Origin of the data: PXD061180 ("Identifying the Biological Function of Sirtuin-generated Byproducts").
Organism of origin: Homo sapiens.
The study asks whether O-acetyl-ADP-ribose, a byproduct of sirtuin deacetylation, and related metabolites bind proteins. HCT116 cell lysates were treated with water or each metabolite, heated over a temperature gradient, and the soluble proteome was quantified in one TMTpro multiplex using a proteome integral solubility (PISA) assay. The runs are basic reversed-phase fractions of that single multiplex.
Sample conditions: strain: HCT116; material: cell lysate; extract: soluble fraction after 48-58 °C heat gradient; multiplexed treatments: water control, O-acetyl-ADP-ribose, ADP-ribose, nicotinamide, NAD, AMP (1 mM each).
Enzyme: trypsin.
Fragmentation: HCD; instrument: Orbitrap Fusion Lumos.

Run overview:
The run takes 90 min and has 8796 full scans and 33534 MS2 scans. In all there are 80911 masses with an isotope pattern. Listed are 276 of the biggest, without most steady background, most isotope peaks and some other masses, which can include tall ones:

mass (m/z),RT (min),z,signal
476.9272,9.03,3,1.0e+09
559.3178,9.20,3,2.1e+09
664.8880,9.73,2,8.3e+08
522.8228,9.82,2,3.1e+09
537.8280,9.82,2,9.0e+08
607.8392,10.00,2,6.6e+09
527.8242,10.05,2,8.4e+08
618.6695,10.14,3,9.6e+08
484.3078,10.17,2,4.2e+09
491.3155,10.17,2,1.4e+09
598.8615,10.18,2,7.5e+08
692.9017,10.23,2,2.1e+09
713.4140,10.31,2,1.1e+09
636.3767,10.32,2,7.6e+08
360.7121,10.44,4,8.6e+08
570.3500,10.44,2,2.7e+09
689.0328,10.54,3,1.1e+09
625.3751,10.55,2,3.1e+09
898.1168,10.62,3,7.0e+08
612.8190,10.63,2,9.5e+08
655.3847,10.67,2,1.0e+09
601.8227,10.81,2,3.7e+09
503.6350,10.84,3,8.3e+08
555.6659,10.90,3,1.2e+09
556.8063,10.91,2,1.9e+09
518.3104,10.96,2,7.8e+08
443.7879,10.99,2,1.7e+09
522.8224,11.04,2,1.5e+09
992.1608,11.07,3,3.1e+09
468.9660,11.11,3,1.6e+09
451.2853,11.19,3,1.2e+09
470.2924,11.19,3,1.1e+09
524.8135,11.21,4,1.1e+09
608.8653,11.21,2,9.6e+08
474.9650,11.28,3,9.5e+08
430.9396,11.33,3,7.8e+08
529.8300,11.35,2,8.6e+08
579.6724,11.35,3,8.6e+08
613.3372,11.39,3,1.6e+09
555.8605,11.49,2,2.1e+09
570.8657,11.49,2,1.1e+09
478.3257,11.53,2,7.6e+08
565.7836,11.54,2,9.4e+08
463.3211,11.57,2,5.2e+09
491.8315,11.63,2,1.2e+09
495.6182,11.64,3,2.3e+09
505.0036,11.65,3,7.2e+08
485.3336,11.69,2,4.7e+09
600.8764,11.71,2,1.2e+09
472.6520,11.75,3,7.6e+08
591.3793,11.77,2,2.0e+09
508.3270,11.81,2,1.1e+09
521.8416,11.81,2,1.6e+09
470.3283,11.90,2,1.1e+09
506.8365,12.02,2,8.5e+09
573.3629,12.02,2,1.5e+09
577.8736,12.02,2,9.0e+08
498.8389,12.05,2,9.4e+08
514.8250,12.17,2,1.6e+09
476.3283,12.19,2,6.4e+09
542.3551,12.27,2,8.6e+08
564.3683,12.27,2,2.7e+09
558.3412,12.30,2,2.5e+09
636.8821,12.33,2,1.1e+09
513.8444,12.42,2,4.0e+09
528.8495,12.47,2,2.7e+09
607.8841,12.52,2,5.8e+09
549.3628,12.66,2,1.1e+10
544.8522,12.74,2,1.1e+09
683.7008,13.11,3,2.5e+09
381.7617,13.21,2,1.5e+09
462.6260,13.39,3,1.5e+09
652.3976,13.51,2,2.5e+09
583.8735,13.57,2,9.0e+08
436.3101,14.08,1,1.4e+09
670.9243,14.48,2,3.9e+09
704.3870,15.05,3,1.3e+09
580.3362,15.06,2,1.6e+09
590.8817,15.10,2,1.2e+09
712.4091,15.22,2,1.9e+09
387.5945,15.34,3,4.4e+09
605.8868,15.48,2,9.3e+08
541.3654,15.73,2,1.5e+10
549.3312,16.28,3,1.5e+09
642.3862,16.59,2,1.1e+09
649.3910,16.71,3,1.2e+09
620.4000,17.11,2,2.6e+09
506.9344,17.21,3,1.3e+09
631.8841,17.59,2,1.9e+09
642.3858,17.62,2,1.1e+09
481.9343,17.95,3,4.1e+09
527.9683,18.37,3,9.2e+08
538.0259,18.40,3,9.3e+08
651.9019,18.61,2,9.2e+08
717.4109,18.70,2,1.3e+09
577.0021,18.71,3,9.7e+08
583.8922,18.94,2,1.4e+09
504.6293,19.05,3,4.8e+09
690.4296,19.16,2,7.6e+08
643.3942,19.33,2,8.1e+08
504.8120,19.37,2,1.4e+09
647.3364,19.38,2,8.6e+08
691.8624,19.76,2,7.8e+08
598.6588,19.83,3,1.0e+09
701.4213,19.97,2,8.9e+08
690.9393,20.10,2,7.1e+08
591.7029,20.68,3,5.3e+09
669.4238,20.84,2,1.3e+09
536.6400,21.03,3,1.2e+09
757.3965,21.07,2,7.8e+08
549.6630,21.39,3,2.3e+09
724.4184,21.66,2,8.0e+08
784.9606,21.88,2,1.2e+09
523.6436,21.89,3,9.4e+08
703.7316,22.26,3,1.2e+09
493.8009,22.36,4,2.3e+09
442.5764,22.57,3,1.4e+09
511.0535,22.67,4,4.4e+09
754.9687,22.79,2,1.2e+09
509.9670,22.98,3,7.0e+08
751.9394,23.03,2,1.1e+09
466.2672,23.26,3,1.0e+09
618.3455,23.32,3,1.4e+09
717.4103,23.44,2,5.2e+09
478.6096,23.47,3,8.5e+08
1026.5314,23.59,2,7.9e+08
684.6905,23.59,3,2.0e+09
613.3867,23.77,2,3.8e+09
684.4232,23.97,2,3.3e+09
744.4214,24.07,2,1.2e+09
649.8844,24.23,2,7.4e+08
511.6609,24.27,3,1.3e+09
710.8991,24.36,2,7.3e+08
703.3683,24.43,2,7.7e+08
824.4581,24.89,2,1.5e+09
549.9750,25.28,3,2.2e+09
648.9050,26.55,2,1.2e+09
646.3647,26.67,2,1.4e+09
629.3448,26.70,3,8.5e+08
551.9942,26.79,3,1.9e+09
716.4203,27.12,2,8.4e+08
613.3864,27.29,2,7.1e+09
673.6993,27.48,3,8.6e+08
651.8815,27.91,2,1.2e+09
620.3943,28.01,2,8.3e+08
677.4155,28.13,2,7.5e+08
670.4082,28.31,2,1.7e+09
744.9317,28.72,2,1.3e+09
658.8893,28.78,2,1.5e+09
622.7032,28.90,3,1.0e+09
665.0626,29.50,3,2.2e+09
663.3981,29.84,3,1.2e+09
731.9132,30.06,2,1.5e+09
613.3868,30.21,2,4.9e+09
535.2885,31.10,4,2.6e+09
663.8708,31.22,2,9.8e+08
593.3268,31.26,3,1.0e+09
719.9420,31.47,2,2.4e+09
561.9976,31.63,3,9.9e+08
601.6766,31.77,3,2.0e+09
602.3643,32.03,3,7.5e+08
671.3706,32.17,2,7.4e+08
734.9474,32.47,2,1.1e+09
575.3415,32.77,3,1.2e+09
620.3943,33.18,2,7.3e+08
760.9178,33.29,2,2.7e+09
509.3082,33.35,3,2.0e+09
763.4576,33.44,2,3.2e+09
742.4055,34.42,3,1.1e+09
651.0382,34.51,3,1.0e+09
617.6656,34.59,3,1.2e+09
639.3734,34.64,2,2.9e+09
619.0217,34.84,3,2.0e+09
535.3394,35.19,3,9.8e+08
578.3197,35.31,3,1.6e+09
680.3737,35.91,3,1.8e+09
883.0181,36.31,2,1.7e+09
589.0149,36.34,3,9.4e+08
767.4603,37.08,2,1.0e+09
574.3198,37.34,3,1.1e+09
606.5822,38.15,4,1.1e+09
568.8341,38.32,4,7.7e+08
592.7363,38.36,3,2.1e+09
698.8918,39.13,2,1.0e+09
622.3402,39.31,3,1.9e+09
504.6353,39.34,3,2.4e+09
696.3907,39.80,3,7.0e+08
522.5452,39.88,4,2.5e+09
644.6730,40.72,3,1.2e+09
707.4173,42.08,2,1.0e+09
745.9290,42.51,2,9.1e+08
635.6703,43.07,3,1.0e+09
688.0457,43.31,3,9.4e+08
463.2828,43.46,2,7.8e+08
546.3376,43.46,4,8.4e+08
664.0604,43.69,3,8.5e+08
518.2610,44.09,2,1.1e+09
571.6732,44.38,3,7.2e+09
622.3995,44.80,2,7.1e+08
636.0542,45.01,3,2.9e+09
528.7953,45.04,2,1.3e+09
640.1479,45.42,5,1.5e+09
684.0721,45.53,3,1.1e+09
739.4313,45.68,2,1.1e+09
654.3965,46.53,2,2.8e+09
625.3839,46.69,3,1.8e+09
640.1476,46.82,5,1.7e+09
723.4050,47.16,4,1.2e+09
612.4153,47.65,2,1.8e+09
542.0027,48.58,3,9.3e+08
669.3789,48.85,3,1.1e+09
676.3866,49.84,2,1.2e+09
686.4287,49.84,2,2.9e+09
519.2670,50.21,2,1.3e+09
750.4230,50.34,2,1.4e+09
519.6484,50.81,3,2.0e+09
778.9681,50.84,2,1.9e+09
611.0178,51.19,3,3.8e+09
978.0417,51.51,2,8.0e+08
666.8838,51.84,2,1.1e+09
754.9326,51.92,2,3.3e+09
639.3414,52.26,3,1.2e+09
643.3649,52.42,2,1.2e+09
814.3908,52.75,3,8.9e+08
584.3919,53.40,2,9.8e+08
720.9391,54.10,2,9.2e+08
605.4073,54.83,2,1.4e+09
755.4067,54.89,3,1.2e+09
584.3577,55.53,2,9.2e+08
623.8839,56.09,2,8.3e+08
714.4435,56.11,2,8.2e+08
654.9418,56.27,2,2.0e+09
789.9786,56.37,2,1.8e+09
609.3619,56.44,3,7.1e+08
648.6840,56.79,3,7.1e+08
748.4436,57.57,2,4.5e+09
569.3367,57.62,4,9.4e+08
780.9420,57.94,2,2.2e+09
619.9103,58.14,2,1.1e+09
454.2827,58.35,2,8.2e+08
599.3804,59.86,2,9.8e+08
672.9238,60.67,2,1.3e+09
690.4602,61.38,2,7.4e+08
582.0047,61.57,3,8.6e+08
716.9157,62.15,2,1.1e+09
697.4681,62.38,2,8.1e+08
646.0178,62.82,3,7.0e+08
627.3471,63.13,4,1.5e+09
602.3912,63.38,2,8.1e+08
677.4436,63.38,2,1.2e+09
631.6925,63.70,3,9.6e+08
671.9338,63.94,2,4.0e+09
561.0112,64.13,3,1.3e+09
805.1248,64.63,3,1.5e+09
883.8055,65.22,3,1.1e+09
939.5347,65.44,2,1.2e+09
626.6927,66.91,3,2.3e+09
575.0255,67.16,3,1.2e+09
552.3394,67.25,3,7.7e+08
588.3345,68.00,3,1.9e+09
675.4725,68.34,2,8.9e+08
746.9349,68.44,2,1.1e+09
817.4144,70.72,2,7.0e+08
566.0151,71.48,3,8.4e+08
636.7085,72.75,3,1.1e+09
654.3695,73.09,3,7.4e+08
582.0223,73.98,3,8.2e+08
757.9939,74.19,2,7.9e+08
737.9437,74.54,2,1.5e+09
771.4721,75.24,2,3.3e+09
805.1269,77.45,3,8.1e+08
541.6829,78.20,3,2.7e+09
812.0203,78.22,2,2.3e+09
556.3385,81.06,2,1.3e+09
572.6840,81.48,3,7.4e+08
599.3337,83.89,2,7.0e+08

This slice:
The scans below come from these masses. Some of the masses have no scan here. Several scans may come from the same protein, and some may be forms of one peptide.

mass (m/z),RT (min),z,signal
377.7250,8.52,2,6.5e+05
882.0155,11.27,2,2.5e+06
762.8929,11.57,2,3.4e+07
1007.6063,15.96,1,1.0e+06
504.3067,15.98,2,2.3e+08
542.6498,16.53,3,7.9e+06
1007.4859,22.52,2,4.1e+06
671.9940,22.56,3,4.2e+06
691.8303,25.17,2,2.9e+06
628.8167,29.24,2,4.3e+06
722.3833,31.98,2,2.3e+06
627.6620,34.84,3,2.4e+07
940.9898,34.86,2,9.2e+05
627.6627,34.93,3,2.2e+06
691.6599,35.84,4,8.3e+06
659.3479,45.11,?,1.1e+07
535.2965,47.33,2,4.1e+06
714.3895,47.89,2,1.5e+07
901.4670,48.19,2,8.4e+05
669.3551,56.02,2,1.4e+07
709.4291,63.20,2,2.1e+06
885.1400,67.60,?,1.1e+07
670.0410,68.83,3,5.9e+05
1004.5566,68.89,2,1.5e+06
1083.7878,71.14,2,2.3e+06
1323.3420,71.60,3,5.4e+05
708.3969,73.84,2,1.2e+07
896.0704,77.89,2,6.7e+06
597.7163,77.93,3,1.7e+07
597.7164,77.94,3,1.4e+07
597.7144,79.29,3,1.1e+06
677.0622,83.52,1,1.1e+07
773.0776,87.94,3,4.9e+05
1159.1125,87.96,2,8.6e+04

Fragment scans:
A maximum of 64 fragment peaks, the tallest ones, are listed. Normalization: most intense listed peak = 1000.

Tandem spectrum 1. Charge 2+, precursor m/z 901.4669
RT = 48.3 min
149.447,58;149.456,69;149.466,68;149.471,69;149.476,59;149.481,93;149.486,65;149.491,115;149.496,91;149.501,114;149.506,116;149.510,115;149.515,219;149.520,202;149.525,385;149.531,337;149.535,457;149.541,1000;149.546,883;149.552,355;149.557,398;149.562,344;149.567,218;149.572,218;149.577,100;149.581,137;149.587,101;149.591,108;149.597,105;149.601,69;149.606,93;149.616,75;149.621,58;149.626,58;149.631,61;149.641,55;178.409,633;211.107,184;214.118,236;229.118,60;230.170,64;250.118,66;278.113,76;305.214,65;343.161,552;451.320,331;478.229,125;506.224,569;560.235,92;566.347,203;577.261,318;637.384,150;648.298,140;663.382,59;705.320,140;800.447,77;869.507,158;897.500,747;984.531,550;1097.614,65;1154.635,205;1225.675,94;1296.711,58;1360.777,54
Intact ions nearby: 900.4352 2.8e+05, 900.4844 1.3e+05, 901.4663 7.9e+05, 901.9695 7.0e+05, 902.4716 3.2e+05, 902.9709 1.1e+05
Candidate sequences:
1. [Acetyl]-SVNYAAGLSPYADK[TMTpro] (almost certain)
Fragment ions: 211.107: b2-18; 229.118: b2; 305.214: intact tag; 343.161: b3; 451.320: y1; 478.229: a4; 506.224: b4; 560.235: b5-17; 566.347: y2; 577.261: b5; 637.384: y3; 648.298: b6; 705.320: b7; 800.447: y4; 897.500: y5; 984.531: y6; 1097.614: y7; 1154.635: y8; 1225.675: y9; 1296.711: y10

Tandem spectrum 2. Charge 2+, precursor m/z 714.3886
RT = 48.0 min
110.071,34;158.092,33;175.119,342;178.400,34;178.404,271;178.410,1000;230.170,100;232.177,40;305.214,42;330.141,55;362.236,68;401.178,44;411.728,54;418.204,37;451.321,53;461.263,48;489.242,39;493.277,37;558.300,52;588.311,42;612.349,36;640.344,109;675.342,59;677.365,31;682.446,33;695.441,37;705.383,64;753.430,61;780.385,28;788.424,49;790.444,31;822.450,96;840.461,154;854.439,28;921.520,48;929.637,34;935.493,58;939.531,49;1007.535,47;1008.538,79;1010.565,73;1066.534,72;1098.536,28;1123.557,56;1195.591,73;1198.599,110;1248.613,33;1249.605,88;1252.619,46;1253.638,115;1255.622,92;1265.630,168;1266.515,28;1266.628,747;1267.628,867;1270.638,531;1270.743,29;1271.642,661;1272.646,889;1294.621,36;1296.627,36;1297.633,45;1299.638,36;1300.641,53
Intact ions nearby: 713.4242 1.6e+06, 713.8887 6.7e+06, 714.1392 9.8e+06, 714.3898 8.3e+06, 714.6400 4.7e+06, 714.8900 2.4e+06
Candidate sequences:
1. [TMTpro]-GMFLSVAAGDR (almost certain)
Fragment ions: 158.092: y1-17; 175.119: y1; 305.214: intact tag; 330.141: y3-17; 362.236: b1; 401.178: y4-17; 418.204: y4; 489.242: y5; 493.277: b2; 588.311: y6; 612.349: a3; 640.344: b3; 675.342: y7; 705.383: prec-18(2+); 753.430: b4; 788.424: y8; 822.450: b5-18; 840.461: b5; 921.520: b6-18; 935.493: y9; 939.531: b6; 1010.565: b7; 1066.534: y10

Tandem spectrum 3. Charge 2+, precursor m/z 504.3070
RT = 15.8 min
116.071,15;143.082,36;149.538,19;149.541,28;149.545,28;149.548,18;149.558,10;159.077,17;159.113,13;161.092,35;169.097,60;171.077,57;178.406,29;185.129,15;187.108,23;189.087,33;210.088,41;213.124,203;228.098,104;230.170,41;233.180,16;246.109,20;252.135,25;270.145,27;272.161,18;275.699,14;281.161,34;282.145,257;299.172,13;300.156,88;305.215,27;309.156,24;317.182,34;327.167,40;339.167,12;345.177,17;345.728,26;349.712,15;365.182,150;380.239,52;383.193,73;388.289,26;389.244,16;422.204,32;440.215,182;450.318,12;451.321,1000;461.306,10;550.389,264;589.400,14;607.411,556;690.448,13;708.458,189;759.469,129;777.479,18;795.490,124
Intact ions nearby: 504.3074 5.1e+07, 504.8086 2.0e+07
Candidate sequences:
1. [Acetyl]-AVSTGVK[TMTpro] (almost certain)
Fragment ions: 159.077: int. TG; 159.113: int. VS-28; 161.092: int. ST-28; 169.097: int. VS-18; 171.077: int. ST-18; 185.129: a2; 187.108: int. VS; 189.087: int. ST; 213.124: b2; 228.098: int. STG-18; 246.109: int. STG; 272.161: a3; 282.145: b3-18; 300.156: b3; 305.215: intact tag; 345.177: int. VSTG; 345.728: y4-18(2+); 383.193: b4-18; 389.244: y5-18(2+); 440.215: b5-18; 451.321: y1; 550.389: y2; 589.400: y3-18; 607.411: y3; 690.448: y4-18; 708.458: y4; 777.479: y5-18; 795.490: y5

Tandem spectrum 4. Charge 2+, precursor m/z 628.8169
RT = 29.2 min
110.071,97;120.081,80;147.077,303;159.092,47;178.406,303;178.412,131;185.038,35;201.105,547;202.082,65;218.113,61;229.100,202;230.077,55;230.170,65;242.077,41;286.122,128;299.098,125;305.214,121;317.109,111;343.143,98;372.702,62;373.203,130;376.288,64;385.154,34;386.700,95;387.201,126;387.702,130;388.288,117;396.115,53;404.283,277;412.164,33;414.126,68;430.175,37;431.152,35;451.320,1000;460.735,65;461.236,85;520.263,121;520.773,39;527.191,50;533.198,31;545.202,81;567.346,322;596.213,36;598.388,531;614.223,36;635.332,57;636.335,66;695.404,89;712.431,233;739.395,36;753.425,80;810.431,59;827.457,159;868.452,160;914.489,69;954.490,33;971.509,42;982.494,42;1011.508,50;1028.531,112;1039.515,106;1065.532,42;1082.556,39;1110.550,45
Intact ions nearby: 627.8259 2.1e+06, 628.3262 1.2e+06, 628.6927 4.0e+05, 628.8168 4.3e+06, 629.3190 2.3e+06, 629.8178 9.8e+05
Candidate sequences:
1. [TMTpro]-VYWDNGAQ (almost certain)
Fragment ions: 147.077: y1; 159.092: W immonium; 218.113: y2; 305.214: intact tag; 376.288: a1; 404.283: b1; 567.346: b2; 753.425: b3; 868.452: b4; 982.494: b5; 1039.515: b6; 1082.556: a7; 1110.550: b7

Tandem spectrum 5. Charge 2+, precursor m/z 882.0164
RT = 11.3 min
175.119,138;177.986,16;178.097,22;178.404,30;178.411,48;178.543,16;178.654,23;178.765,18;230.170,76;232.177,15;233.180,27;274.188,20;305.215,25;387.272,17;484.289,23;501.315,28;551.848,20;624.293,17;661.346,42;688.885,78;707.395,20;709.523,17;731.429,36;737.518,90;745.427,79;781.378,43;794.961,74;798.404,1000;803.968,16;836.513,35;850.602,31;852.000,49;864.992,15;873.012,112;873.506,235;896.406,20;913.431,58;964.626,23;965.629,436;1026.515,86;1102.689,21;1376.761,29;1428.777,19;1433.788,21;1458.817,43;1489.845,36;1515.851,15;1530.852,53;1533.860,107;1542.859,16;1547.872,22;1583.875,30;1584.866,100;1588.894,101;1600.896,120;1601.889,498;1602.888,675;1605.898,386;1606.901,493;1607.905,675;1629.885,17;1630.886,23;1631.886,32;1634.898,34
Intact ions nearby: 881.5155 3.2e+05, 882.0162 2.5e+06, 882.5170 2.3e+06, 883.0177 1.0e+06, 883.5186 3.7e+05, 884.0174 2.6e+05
Candidate sequences:
1. [TMTpro]-K[TMTpro]LDHC[Carbamidomethyl]NIVR (almost certain)
Fragment ions: 175.119: y1; 274.188: y2; 305.215: intact tag; 387.272: y3; 484.289: y4-17; 501.315: y4; 551.848: b4(2+); 661.346: y5; 688.885: b6(2+); 709.523: a1; 737.518: b1; 745.427: b7(2+); 781.378: y6-17; 794.961: b8(2+); 798.404: y6; 850.602: b2; 873.012: prec-18(2+); 873.506: prec-17(2+); 896.406: y7-17; 913.431: y7; 965.629: b3; 1026.515: y8; 1102.689: b4; 1376.761: b6; 1489.845: b7

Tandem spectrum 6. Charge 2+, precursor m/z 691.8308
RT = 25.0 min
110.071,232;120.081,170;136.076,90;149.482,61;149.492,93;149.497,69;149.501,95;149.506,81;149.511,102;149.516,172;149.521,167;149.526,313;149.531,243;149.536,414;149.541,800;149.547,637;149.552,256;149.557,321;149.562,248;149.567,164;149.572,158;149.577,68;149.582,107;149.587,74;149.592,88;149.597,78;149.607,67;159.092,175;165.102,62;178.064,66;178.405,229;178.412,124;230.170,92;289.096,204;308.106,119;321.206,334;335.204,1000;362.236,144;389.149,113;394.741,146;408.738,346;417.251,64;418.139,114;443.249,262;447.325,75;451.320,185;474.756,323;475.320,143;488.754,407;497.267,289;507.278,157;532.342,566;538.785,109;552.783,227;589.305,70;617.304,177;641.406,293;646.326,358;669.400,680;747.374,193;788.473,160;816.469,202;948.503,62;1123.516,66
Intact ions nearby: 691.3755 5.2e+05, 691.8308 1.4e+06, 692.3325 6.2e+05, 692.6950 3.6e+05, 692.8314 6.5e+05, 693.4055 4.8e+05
Candidate sequences:
1. [TMTpro]-GIGHFC[Carbamidomethyl]QEM (almost certain)
Fragment ions: 110.071: H immonium; 120.081: F immonium; 335.204: b4(2+); 362.236: b1; 389.149: y3-18; 408.738: b5(2+); 418.139: int. C[Carbamidomethyl]QE; 447.325: a2; 475.320: b2; 488.754: b6(2+); 532.342: b3; 552.783: b7(2+); 617.304: b8(2+); 641.406: a4; 669.400: b4; 788.473: a5; 816.469: b5

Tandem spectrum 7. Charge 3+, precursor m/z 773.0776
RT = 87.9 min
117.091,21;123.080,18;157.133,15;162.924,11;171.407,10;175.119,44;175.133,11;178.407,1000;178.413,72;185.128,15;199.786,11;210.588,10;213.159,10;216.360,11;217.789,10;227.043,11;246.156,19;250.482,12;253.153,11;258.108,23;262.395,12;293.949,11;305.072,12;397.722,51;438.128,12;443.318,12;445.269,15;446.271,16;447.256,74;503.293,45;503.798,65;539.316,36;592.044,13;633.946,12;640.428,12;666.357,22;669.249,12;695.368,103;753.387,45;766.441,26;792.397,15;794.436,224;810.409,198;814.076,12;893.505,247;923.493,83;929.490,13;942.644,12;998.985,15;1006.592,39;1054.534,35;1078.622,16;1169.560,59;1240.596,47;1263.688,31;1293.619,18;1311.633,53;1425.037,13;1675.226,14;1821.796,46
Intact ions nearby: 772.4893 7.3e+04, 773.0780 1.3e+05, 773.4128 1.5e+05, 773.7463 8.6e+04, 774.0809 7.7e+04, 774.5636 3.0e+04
Candidate sequences:
1. [TMTpro]-FEGGVVIAADMLGSYGSLAR (almost certain)
Fragment ions: 157.133: int. IA-28; 175.119: y1; 185.128: int. IA; 213.159: int. VI; 246.156: y2; 258.108: int. AAD; 446.271: y4; 503.293: y5; 666.357: y6; 695.368: b4; 753.387: y7; 766.441: a5; 792.397: y8-18; 794.436: b5; 810.409: y8; 893.505: b6; 923.493: y9; 1006.592: b7; 1054.534: y10; 1169.560: y11; 1240.596: y12; 1263.688: b10; 1293.619: y13-18; 1311.633: y13

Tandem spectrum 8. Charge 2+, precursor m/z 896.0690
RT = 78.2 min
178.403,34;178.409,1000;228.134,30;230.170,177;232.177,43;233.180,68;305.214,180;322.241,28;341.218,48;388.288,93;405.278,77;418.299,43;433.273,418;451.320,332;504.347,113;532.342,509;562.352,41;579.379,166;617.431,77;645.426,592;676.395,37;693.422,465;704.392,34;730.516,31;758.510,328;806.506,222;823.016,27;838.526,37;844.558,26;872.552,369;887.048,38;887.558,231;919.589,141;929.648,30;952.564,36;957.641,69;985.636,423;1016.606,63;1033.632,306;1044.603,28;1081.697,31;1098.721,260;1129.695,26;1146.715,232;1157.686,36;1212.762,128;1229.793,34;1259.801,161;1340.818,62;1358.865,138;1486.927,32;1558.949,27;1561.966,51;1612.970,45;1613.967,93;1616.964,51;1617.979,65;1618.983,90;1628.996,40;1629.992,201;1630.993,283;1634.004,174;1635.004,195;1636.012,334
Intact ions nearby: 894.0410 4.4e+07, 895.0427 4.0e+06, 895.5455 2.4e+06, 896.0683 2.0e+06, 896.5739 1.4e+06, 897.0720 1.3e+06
Candidate sequences:
1. [TMTpro]-QVIINLINQK[TMTpro] (almost certain)
Fragment ions: 228.134: int. IN; 305.214: intact tag; 341.218: int. IIN; 405.278: a1; 433.273: b1; 451.320: y1; 504.347: a2; 532.342: b2; 562.352: y2-17; 579.379: y2; 617.431: a3; 645.426: b3; 676.395: y3-17; 693.422: y3; 730.516: a4; 758.510: b4; 806.506: y4; 844.558: a5; 872.552: b5; 887.558: prec-17(2+); 919.589: y5; 957.641: a6; 985.636: b6; 1016.606: y6-17; 1033.632: y6; 1081.697: b7-17; 1098.721: b7; 1129.695: y7-17; 1146.715: y7; 1212.762: b8; 1259.801: y8; 1340.818: b9; 1358.865: y9

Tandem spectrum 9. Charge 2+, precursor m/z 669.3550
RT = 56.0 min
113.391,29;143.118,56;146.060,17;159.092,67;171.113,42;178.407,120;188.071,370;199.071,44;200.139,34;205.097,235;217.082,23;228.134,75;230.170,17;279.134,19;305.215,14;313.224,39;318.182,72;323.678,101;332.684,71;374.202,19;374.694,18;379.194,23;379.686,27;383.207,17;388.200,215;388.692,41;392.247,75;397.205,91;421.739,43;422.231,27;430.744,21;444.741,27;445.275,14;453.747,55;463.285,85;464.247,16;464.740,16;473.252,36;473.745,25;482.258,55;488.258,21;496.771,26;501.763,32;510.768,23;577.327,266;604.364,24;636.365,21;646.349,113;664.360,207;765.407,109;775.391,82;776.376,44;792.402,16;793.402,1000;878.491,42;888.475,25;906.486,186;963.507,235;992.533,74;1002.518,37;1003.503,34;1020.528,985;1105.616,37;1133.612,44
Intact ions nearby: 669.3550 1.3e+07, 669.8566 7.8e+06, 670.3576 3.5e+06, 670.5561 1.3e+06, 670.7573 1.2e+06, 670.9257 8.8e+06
Candidate sequences:
1. [TMTpro]-SANSELGGIW (almost certain)
Fragment ions: 143.118: int. LG-28; 159.092: W immonium; 171.113: int. LG; 199.071: int. SE-18; 205.097: y1; 217.082: int. SE; 228.134: int. LGG; 305.215: intact tag; 318.182: y2; 392.247: b1; 445.275: b2-18; 463.285: b2; 577.327: b3; 636.365: a4; 646.349: b4-18; 664.360: b4; 765.407: a5; 775.391: b5-18; 776.376: b5-17; 793.402: b5; 878.491: a6; 888.475: b6-18; 906.486: b6; 963.507: b7; 992.533: a8; 1002.518: b8-18; 1003.503: b8-17; 1020.528: b8; 1105.616: a9; 1133.612: b9

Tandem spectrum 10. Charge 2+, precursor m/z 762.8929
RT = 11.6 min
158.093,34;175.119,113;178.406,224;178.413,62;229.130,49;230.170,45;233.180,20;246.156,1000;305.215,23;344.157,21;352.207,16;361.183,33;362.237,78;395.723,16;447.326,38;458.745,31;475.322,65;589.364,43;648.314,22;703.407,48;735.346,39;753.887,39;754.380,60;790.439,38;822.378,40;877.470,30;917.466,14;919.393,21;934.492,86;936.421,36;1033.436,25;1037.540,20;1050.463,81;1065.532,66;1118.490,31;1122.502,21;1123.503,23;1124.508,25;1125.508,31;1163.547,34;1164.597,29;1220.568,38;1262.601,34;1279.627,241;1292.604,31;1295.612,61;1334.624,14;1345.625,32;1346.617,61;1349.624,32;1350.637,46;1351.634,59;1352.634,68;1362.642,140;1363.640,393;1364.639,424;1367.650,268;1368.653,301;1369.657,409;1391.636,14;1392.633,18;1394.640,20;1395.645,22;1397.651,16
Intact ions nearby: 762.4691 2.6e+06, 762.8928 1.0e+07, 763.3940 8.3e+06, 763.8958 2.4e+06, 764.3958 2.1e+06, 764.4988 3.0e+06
Candidate sequences:
1. [TMTpro]-GINNSSGMVDAR (almost certain)
Fragment ions: 158.093: y1-17; 175.119: y1; 229.130: y2-17; 246.156: y2; 305.215: intact tag; 344.157: y3-17; 361.183: y3; 362.237: b1; 447.326: a2; 475.322: b2; 589.364: b3; 648.314: y6; 703.407: b4; 735.346: y7; 753.887: prec-18(2+); 754.380: prec-17(2+); 790.439: b5; 822.378: y8; 877.470: b6; 917.466: b7-17; 919.393: y9-17; 934.492: b7; 936.421: y9; 1033.436: y10-17; 1037.540: a8; 1050.463: y10; 1065.532: b8; 1163.547: y11; 1164.597: b9; 1262.601: b10-17; 1279.627: b10

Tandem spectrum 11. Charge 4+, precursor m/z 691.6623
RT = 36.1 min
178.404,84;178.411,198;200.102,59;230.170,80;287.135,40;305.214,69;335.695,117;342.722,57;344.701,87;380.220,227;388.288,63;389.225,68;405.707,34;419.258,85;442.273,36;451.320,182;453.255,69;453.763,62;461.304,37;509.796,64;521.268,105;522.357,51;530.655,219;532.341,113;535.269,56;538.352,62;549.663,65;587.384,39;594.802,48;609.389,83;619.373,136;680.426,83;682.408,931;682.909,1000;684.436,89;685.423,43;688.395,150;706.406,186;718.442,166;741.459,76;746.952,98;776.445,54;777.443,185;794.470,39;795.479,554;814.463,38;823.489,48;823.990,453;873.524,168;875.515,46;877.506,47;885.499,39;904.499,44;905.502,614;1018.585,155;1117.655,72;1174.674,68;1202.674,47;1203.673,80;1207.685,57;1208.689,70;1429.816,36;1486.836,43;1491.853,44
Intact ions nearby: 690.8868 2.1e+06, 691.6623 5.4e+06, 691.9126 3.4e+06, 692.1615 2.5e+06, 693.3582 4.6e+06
Candidate sequences:
1. [TMTpro]-NISSAQIVGPGPK[TMTpro]PEASAK[TMTpro] (almost certain)
Fragment ions: 200.102: int. AQ; 287.135: int. SAQ; 305.214: intact tag; 419.258: b1; 451.320: y1; 453.763: y6(2+); 522.357: y2; 530.655: y10(3+); 532.341: b2; 549.663: y11(3+); 587.384: int. GPK[TMTpro]; 609.389: y3; 619.373: b3; 680.426: y4; 684.436: int. PGPK[TMTpro]; 688.395: b4-18; 706.406: b4; 718.442: y8(2+); 746.952: y9(2+); 777.443: b5; 795.479: y10(2+); 823.990: y11(2+); 873.524: y12(2+); 877.506: a6; 905.502: b6; 1018.585: b7; 1117.655: b8; 1174.674: b9

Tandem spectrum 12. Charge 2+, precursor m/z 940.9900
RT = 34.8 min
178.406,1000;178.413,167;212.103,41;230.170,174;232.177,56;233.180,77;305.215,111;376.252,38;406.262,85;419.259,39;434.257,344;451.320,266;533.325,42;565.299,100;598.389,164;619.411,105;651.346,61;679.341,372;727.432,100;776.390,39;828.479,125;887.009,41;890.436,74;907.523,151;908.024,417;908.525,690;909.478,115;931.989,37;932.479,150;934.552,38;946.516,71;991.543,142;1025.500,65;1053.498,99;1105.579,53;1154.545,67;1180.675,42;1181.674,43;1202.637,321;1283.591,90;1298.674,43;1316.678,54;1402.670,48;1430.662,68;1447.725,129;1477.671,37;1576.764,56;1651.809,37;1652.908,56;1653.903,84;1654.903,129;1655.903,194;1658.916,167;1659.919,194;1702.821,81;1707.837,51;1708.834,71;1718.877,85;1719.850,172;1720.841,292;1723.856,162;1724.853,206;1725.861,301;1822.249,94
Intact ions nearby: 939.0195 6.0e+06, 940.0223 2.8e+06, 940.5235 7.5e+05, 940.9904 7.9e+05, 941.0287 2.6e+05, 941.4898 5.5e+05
Candidate sequences:
1. [TMTpro]-EMNPNYTEFK[TMTpro] (almost certain)
Fragment ions: 305.215: intact tag; 406.262: a1; 434.257: b1; 451.320: y1; 565.299: b2; 598.389: y2; 651.346: a3; 679.341: b3; 727.432: y3; 776.390: b4; 828.479: y4; 890.436: b5; 931.989: prec-18(2+); 932.479: prec-17(2+); 991.543: y5; 1025.500: a6; 1053.498: b6; 1105.579: y6; 1154.545: b7; 1202.637: y7; 1283.591: b8; 1298.674: y8-18; 1316.678: y8; 1402.670: a9; 1430.662: b9; 1447.725: y9

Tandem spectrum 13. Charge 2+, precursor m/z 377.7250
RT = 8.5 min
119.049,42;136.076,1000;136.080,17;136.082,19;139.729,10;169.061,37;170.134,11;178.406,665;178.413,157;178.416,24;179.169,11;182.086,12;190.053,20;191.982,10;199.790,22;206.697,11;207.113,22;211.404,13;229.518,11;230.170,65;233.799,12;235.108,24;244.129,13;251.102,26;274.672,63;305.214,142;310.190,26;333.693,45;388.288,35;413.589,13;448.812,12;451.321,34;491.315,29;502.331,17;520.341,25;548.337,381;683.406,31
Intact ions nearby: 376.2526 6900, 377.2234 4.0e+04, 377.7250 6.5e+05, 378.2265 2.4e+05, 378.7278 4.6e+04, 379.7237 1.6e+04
Candidate sequences: unassigned

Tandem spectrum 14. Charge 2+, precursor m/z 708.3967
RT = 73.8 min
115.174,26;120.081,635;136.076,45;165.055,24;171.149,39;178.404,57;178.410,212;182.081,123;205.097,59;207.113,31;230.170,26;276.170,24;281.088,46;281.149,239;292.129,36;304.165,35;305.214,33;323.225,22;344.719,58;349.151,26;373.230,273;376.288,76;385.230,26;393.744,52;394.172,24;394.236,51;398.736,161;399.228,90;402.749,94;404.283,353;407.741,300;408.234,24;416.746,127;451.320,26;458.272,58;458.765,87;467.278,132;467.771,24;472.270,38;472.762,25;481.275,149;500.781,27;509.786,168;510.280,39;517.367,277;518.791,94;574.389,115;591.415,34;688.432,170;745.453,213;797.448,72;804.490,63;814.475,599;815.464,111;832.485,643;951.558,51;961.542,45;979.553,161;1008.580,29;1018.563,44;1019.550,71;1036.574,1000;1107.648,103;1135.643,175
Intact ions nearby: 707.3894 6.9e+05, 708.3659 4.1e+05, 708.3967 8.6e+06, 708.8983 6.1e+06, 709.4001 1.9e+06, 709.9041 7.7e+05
Candidate sequences:
1. [TMTpro]-VIGNGSFGVVY (almost certain)
Fragment ions: 120.081: F immonium; 136.076: Y immonium; 182.081: y1; 205.097: int. FG; 281.149: y2; 292.129: int. GSF; 304.165: int. FGV; 305.214: intact tag; 349.151: int. GSFG; 376.288: a1; 404.283: b1; 517.367: b2; 574.389: b3; 688.432: b4; 745.453: b5; 804.490: a6; 814.475: b6-18; 815.464: b6-17; 832.485: b6; 951.558: a7; 961.542: b7-18; 979.553: b7; 1008.580: a8; 1018.563: b8-18; 1019.550: b8-17; 1036.574: b8; 1107.648: a9; 1135.643: b9

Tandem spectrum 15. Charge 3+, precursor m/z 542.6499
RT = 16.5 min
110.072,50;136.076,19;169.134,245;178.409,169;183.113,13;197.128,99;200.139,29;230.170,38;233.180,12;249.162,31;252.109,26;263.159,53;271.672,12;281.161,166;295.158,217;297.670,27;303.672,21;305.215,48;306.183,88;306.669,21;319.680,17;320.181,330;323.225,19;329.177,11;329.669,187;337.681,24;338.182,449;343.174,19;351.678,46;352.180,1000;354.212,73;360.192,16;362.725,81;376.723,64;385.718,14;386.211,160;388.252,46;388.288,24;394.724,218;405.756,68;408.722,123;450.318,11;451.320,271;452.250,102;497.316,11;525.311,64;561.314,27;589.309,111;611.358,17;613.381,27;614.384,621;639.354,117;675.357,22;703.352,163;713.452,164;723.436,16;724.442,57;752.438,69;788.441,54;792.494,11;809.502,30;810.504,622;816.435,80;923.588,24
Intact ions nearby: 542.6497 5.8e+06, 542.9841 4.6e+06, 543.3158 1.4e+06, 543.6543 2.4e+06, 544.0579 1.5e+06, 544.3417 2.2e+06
Candidate sequences:
1. [TMTpro]-M[Oxidation]HNIPVYK[TMTpro] (almost certain)
Fragment ions: 110.072: H immonium; 136.076: Y immonium; 169.134: int. PV-28; 197.128: int. PV; 252.109: int. HN; 295.158: b2(2+); 305.215: intact tag; 343.174: b3-18(2+); 352.180: b3(2+); 360.192: int. PVY; 405.756: y4(2+); 408.722: b4(2+); 451.320: y1; 452.250: b1; 525.311: b2-64; 561.314: a2; 589.309: b2; 614.384: y2; 639.354: b3-64; 675.357: a3; 703.352: b3; 713.452: y3; 752.438: b4-64; 788.441: a4; 792.494: y4-18; 810.504: y4; 816.435: b4; 923.588: y5

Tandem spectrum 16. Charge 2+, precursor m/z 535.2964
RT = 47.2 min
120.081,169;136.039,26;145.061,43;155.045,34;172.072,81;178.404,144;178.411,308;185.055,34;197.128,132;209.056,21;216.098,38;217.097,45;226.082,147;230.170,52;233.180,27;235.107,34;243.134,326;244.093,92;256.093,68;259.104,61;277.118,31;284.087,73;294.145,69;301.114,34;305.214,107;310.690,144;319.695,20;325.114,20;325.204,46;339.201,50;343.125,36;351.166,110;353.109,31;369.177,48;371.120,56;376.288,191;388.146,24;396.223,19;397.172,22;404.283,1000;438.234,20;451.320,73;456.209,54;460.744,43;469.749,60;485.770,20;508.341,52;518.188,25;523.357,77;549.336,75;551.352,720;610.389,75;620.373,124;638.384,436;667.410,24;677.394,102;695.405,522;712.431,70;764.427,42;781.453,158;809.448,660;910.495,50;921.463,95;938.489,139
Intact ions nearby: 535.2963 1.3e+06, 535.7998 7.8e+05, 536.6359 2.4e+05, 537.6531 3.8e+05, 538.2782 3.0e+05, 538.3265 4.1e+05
Candidate sequences:
1. [TMTpro]-VFSGNEL (almost certain)
Fragment ions: 120.081: F immonium; 145.061: int. SG; 172.072: int. GN; 216.098: int. NE-28; 217.097: int. FS-18; 226.082: int. NE-18; 235.107: int. FS; 243.134: y2-18; 244.093: int. NE; 259.104: int. SGN; 301.114: int. GNE; 305.214: intact tag; 376.288: a1; 388.146: int. SGNE; 404.283: b1; 523.357: a2; 551.352: b2; 610.389: a3; 620.373: b3-18; 638.384: b3; 667.410: a4; 677.394: b4-18; 695.405: b4; 781.453: a5; 809.448: b5; 910.495: a6; 921.463: b6-17; 938.489: b6

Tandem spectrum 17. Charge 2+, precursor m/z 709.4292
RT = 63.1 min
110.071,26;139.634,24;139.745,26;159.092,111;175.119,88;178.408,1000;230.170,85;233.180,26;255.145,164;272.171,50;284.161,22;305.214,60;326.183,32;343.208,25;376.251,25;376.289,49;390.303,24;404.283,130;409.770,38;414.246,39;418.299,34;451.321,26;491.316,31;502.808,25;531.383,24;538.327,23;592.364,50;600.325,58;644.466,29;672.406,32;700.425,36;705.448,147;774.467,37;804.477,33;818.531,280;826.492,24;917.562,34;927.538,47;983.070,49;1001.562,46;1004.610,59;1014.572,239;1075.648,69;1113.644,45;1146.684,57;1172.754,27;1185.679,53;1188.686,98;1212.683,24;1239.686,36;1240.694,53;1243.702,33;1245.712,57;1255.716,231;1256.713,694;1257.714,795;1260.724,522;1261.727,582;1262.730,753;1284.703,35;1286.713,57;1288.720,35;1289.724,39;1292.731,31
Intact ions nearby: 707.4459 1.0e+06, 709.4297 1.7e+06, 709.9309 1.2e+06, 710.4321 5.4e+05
Candidate sequences:
1. [TMTpro]-VSTLIWAAPR (almost certain)
Fragment ions: 159.092: W immonium; 175.119: y1; 255.145: y2-17; 272.171: y2; 305.214: intact tag; 326.183: y3-17; 343.208: y3; 376.289: a1; 404.283: b1; 414.246: y4; 491.316: b2; 592.364: b3; 600.325: y5; 700.425: prec-18(2+); 705.448: b4; 818.531: b5; 826.492: y7; 927.538: y8; 1004.610: b6; 1014.572: y9; 1075.648: b7; 1146.684: b8

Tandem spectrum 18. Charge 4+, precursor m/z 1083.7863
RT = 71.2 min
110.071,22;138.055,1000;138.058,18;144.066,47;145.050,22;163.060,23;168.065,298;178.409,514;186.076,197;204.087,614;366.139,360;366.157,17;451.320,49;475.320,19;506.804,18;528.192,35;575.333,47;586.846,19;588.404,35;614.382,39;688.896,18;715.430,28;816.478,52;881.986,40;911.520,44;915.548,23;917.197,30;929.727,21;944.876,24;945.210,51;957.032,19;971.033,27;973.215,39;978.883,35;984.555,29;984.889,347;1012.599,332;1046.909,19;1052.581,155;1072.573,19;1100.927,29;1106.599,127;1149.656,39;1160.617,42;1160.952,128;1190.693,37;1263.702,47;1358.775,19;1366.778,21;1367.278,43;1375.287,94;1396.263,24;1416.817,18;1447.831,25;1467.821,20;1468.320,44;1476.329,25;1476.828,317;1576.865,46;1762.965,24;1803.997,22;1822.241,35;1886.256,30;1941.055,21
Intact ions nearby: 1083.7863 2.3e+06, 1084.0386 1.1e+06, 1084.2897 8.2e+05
Candidate sequences:
1. [TMTpro]-GILN[Glycan:HexNAc3Hex6]ATISVAEINHPVTTYK[TMTpro] selected as M+1 (highly likely)
Fragment ions: 110.071: H immonium; 138.055: ox HexNAc fragment; 144.066: ox HexNAc fragment; 168.065: ox HexNAc-2H2O; 186.076: ox HexNAc-H2O; 204.087: ox HexNAc; 366.139: ox HexHexNAc; 451.320: y1; 475.320: b2; 506.804: y6(2+); 528.192: ox Hex2HexNAc; 575.333: y7(2+); 588.404: b3; 614.382: y2; 688.896: y9(2+); 715.430: y3; 816.478: y4; 881.986: y13(2+); 915.548: y5; 917.197: Y0(3+); 984.889: Y1(3+); 1012.599: y6; 1052.581: Y2(3+); 1106.599: Y3(3+); 1149.656: y7; 1160.617: Y4(3+); 1160.952: Y4(3+) isotope; 1263.702: y8; 1358.775: y9-18; 1375.287: Y0(2+); 1476.828: Y1(2+); 1576.865: y11; 1762.965: y13

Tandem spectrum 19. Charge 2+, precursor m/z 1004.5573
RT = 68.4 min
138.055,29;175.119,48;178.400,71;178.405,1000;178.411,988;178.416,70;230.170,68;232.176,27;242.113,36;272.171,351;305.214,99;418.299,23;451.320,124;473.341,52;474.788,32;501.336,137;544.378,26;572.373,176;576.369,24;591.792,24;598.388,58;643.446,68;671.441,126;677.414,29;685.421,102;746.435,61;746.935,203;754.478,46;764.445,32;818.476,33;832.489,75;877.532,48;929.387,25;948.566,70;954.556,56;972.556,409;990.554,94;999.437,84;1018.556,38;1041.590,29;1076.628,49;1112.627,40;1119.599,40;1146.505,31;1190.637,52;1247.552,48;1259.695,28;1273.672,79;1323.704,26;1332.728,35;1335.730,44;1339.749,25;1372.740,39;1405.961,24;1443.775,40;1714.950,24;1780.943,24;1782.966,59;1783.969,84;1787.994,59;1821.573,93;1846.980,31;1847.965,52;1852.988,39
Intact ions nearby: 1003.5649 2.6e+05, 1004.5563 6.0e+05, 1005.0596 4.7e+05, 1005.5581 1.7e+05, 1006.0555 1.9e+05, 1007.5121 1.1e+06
Candidate sequences:
1. [TMTpro]-PVAVM[Oxidation]AESAFSFK[TMTpro] (almost certain)
Fragment ions: 305.214: intact tag; 451.320: y1; 473.341: a2; 501.336: b2; 544.378: a3; 572.373: b3; 598.388: y2; 643.446: a4; 671.441: b4; 685.421: y3; 754.478: b5-64; 818.476: b5; 832.489: y4; 954.556: b7-64; 972.556: y6-18; 990.554: y6; 1018.556: b7; 1041.590: b8-64; 1112.627: b9-64; 1119.599: y7; 1190.637: y8; 1259.695: b10-64; 1273.672: y9-64; 1323.704: b10; 1372.740: y10-64; 1443.775: y11-64

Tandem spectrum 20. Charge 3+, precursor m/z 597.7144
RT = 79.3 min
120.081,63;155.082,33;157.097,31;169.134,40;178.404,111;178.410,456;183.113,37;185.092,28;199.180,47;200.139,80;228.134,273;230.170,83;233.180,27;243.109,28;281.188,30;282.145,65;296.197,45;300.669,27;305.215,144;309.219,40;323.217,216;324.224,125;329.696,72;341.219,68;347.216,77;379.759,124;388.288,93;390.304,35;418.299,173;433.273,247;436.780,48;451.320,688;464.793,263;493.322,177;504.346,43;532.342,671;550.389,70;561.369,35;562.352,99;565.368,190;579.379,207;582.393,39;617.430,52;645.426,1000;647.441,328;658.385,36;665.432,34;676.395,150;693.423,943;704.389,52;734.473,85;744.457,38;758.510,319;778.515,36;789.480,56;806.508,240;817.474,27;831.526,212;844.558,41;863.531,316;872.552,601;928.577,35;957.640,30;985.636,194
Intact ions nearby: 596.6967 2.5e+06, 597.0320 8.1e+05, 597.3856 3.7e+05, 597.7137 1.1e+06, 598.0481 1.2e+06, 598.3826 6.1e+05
Same neutral mass as scan 8, in a different charge state. The peaks in common include scan 8's b3, b4, b5, b6, y1, y2, y3 and y4.
Candidate sequences:
1. [TMTpro]-QVIINLINQK[TMTpro] (almost certain)
Fragment ions: 200.139: int. IN-28; 228.134: int. IN; 243.109: int. NQ; 305.215: intact tag; 341.219: int. IIN; 347.216: y3(2+); 433.273: b1; 451.320: y1; 504.346: a2; 532.342: b2; 561.369: y2-18; 562.352: y2-17; 579.379: y2; 617.430: a3; 645.426: b3; 676.395: y3-17; 693.423: y3; 758.510: b4; 789.480: y4-17; 806.508: y4; 844.558: a5; 872.552: b5; 957.640: a6; 985.636: b6
Apparently also in the isolation window: [TMTpro]-LFQLGPPSPVK[TMTpro] (3+, m/z 597.71): 550.389: y2; 565.368: b2; 647.441: y3; 734.473: y4; 831.526: y5; 863.531: b5; 928.577: y6

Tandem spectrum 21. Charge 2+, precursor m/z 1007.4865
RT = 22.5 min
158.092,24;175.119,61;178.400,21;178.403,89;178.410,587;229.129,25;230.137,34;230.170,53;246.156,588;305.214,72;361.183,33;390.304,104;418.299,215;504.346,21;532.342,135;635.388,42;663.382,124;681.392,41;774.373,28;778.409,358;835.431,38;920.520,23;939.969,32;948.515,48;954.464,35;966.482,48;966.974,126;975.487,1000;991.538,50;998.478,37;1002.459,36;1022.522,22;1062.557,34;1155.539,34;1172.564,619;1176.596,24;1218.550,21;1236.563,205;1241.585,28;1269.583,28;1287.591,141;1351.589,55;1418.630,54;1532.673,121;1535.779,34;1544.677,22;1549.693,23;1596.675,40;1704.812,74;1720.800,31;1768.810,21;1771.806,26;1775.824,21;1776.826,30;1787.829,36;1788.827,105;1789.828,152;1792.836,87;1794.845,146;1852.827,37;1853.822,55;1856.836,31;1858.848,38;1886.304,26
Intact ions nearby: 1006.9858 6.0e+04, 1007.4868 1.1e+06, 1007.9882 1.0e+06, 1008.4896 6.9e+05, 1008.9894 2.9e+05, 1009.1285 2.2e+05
Relative to scan 10, the neutral mass is about 489.19 Da heavier. Recurring here: scan 10's y1, y2 and y3. Shifted by that mass: that scan's b10 to 1768.810 (b14 here).
Candidate sequences:
1. [TMTpro]-INMN[Deamidated]GINNSSGM[Oxidation]VDAR (almost certain)
Fragment ions: 158.092: y1-17; 175.119: y1; 229.129: y2-17; 246.156: y2; 305.214: intact tag; 361.183: y3; 390.304: a1; 418.299: b1; 504.346: a2; 532.342: b2; 635.388: a3; 663.382: b3; 774.373: y8-64; 778.409: b4; 835.431: b5; 920.520: a6; 948.515: b6; 975.487: prec-64(2+); 998.478: prec-18(2+); 1002.459: y10-64; 1062.557: b7; 1172.564: y12-64; 1176.596: b8; 1218.550: y12-18; 1236.563: y12; 1287.591: y13-64; 1351.589: y13; 1418.630: y14-64; 1532.673: y15-64; 1596.675: y15; 1704.812: b14-64; 1768.810: b14

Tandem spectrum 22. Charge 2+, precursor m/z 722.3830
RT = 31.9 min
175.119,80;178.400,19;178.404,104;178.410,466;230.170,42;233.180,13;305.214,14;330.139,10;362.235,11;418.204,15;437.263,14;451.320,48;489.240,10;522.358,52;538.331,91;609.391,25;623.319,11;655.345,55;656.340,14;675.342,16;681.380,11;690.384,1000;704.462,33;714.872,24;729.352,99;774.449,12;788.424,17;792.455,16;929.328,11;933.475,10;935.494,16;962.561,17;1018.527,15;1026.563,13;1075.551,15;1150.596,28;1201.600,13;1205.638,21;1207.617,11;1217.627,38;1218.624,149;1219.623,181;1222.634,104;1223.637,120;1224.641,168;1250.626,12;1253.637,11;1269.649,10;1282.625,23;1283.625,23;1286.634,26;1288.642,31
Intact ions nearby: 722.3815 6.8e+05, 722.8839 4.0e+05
Compared with scan 2, this peptide measures about 15.99 Da heavier. Shared peaks include that scan's b1, y1, y4, y5, y7, y8 and y9. Shifted by that mass: that scan's b3 to 656.340, b7 to 1026.563.
Candidate sequences:
1. [TMTpro]-GM[Oxidation]FLSVAAGDR (highly likely)
Fragment ions: 175.119: y1; 305.214: intact tag; 330.139: y3-17; 362.235: b1; 418.204: y4; 489.240: y5; 656.340: b3; 675.342: y7; 690.384: prec-64(2+); 788.424: y8; 792.455: b5-64; 935.494: y9; 962.561: b7-64; 1018.527: y10-64; 1026.563: b7; 1269.649: b10

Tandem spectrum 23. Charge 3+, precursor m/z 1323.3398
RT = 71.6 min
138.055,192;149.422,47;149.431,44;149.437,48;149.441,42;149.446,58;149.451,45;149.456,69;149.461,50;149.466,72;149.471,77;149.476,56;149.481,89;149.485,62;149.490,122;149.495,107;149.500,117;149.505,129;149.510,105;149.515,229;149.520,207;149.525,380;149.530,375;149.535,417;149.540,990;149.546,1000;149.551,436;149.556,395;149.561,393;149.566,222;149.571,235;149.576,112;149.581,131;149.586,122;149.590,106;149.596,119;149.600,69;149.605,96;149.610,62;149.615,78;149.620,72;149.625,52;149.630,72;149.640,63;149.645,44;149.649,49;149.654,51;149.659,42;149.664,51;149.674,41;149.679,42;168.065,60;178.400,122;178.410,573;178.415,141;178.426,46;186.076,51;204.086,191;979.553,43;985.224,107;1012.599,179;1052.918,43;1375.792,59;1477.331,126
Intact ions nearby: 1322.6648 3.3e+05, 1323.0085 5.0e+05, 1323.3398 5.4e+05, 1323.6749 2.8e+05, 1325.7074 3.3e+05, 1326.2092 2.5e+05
Candidate sequences: unidentified

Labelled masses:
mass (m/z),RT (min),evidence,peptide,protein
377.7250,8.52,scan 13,unlabelled,-
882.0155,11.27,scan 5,[TMTpro]-K[TMTpro]LDHC[Carbamidomethyl]NIVR,GSK3B (or a close relative)
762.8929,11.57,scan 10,[TMTpro]-GINNSSGMVDAR,UBE2V2
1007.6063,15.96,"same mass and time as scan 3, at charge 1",[Acetyl]-AVSTGVK[TMTpro],UBE2V2
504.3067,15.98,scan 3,[Acetyl]-AVSTGVK[TMTpro],UBE2V2
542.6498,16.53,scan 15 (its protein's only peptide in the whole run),[TMTpro]-M[Oxidation]HNIPVYK[TMTpro],MRPL49 (rests on one peptide)
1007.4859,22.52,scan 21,[TMTpro]-INMN[Deamidated]GINNSSGM[Oxidation]VDAR,UBE2V2
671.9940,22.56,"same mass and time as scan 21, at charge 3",[TMTpro]-INMN[Deamidated]GINNSSGM[Oxidation]VDAR,UBE2V2
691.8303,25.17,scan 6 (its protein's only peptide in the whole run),[TMTpro]-GIGHFC[Carbamidomethyl]QEM,SDSL (rests on one peptide)
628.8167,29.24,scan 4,[TMTpro]-VYWDNGAQ,PGM2
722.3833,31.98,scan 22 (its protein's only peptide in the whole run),[TMTpro]-GM[Oxidation]FLSVAAGDR,SUSD2 (rests on one peptide)
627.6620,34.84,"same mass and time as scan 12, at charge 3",[TMTpro]-EMNPNYTEFK[TMTpro],GSK3B (or a close relative)
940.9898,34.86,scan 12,[TMTpro]-EMNPNYTEFK[TMTpro],GSK3B (or a close relative)
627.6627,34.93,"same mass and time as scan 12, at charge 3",[TMTpro]-EMNPNYTEFK[TMTpro],GSK3B (or a close relative)
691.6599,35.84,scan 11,[TMTpro]-NISSAQIVGPGPK[TMTpro]PEASAK[TMTpro],IST1
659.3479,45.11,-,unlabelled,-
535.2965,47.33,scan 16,[TMTpro]-VFSGNEL,PGM2
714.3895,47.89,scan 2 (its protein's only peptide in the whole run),[TMTpro]-GMFLSVAAGDR,SUSD2 (rests on one peptide)
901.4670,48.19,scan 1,[Acetyl]-SVNYAAGLSPYADK[TMTpro],SIRT6
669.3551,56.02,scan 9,[TMTpro]-SANSELGGIW,COPS8
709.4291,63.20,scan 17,[TMTpro]-VSTLIWAAPR,IST1
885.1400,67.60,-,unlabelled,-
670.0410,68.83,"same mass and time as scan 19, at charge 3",[TMTpro]-PVAVM[Oxidation]AESAFSFK[TMTpro],COPS8
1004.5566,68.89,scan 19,[TMTpro]-PVAVM[Oxidation]AESAFSFK[TMTpro],COPS8
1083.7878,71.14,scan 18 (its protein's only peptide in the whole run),[TMTpro]-GILN[Glycan:HexNAc3Hex6]ATISVAEINHPVTTYK[TMTpro] selected as M+1,CPD (rests on one peptide)
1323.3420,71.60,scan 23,unlabelled,-
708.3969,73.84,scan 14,[TMTpro]-VIGNGSFGVVY,GSK3B (or a close relative)
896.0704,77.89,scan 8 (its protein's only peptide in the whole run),[TMTpro]-QVIINLINQK[TMTpro],SACM1L (rests on one peptide)
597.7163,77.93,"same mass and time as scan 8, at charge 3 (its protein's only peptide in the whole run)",[TMTpro]-QVIINLINQK[TMTpro],SACM1L (rests on one peptide)
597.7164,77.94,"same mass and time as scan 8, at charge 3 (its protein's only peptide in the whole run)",[TMTpro]-QVIINLINQK[TMTpro],SACM1L (rests on one peptide)
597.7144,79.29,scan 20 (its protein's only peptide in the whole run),[TMTpro]-QVIINLINQK[TMTpro],SACM1L (rests on one peptide)
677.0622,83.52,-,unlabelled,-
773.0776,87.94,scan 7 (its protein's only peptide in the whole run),[TMTpro]-FEGGVVIAADMLGSYGSLAR,PSMB4 (rests on one peptide)
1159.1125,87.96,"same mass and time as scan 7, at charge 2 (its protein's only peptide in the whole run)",[TMTpro]-FEGGVVIAADMLGSYGSLAR,PSMB4 (rests on one peptide)

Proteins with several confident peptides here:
- Scans 3, 10 and 21: 3 peptides of Ubiquitin-conjugating enzyme E2 variant 2 (UBE2V2, Q15819). These scans cover residues 2-8 and 86-101 of its 145 residues.
- Scans 4 and 16: 2 peptides of Phosphopentomutase (PGM2, Q96G03). These scans cover residues 176-183 and 341-347 of its 612 residues.
- Scans 5, 12 and 14: 3 peptides of Glycogen synthase kinase-3 beta (GSK3B, P49841). These scans cover residues 61-71, 103-111 and 283-292 of its 420 residues. Each could also come from a close relative.
- Scans 9 and 19: 2 peptides of COP9 signalosome complex subunit 8 (COPS8, Q99627). These scans cover residues 2-14 and 66-75 of its 209 residues.
- Scans 11 and 17: 2 peptides of IST1 homolog (IST1, P53990). These scans cover residues 100-109 and 291-309 of its 364 residues.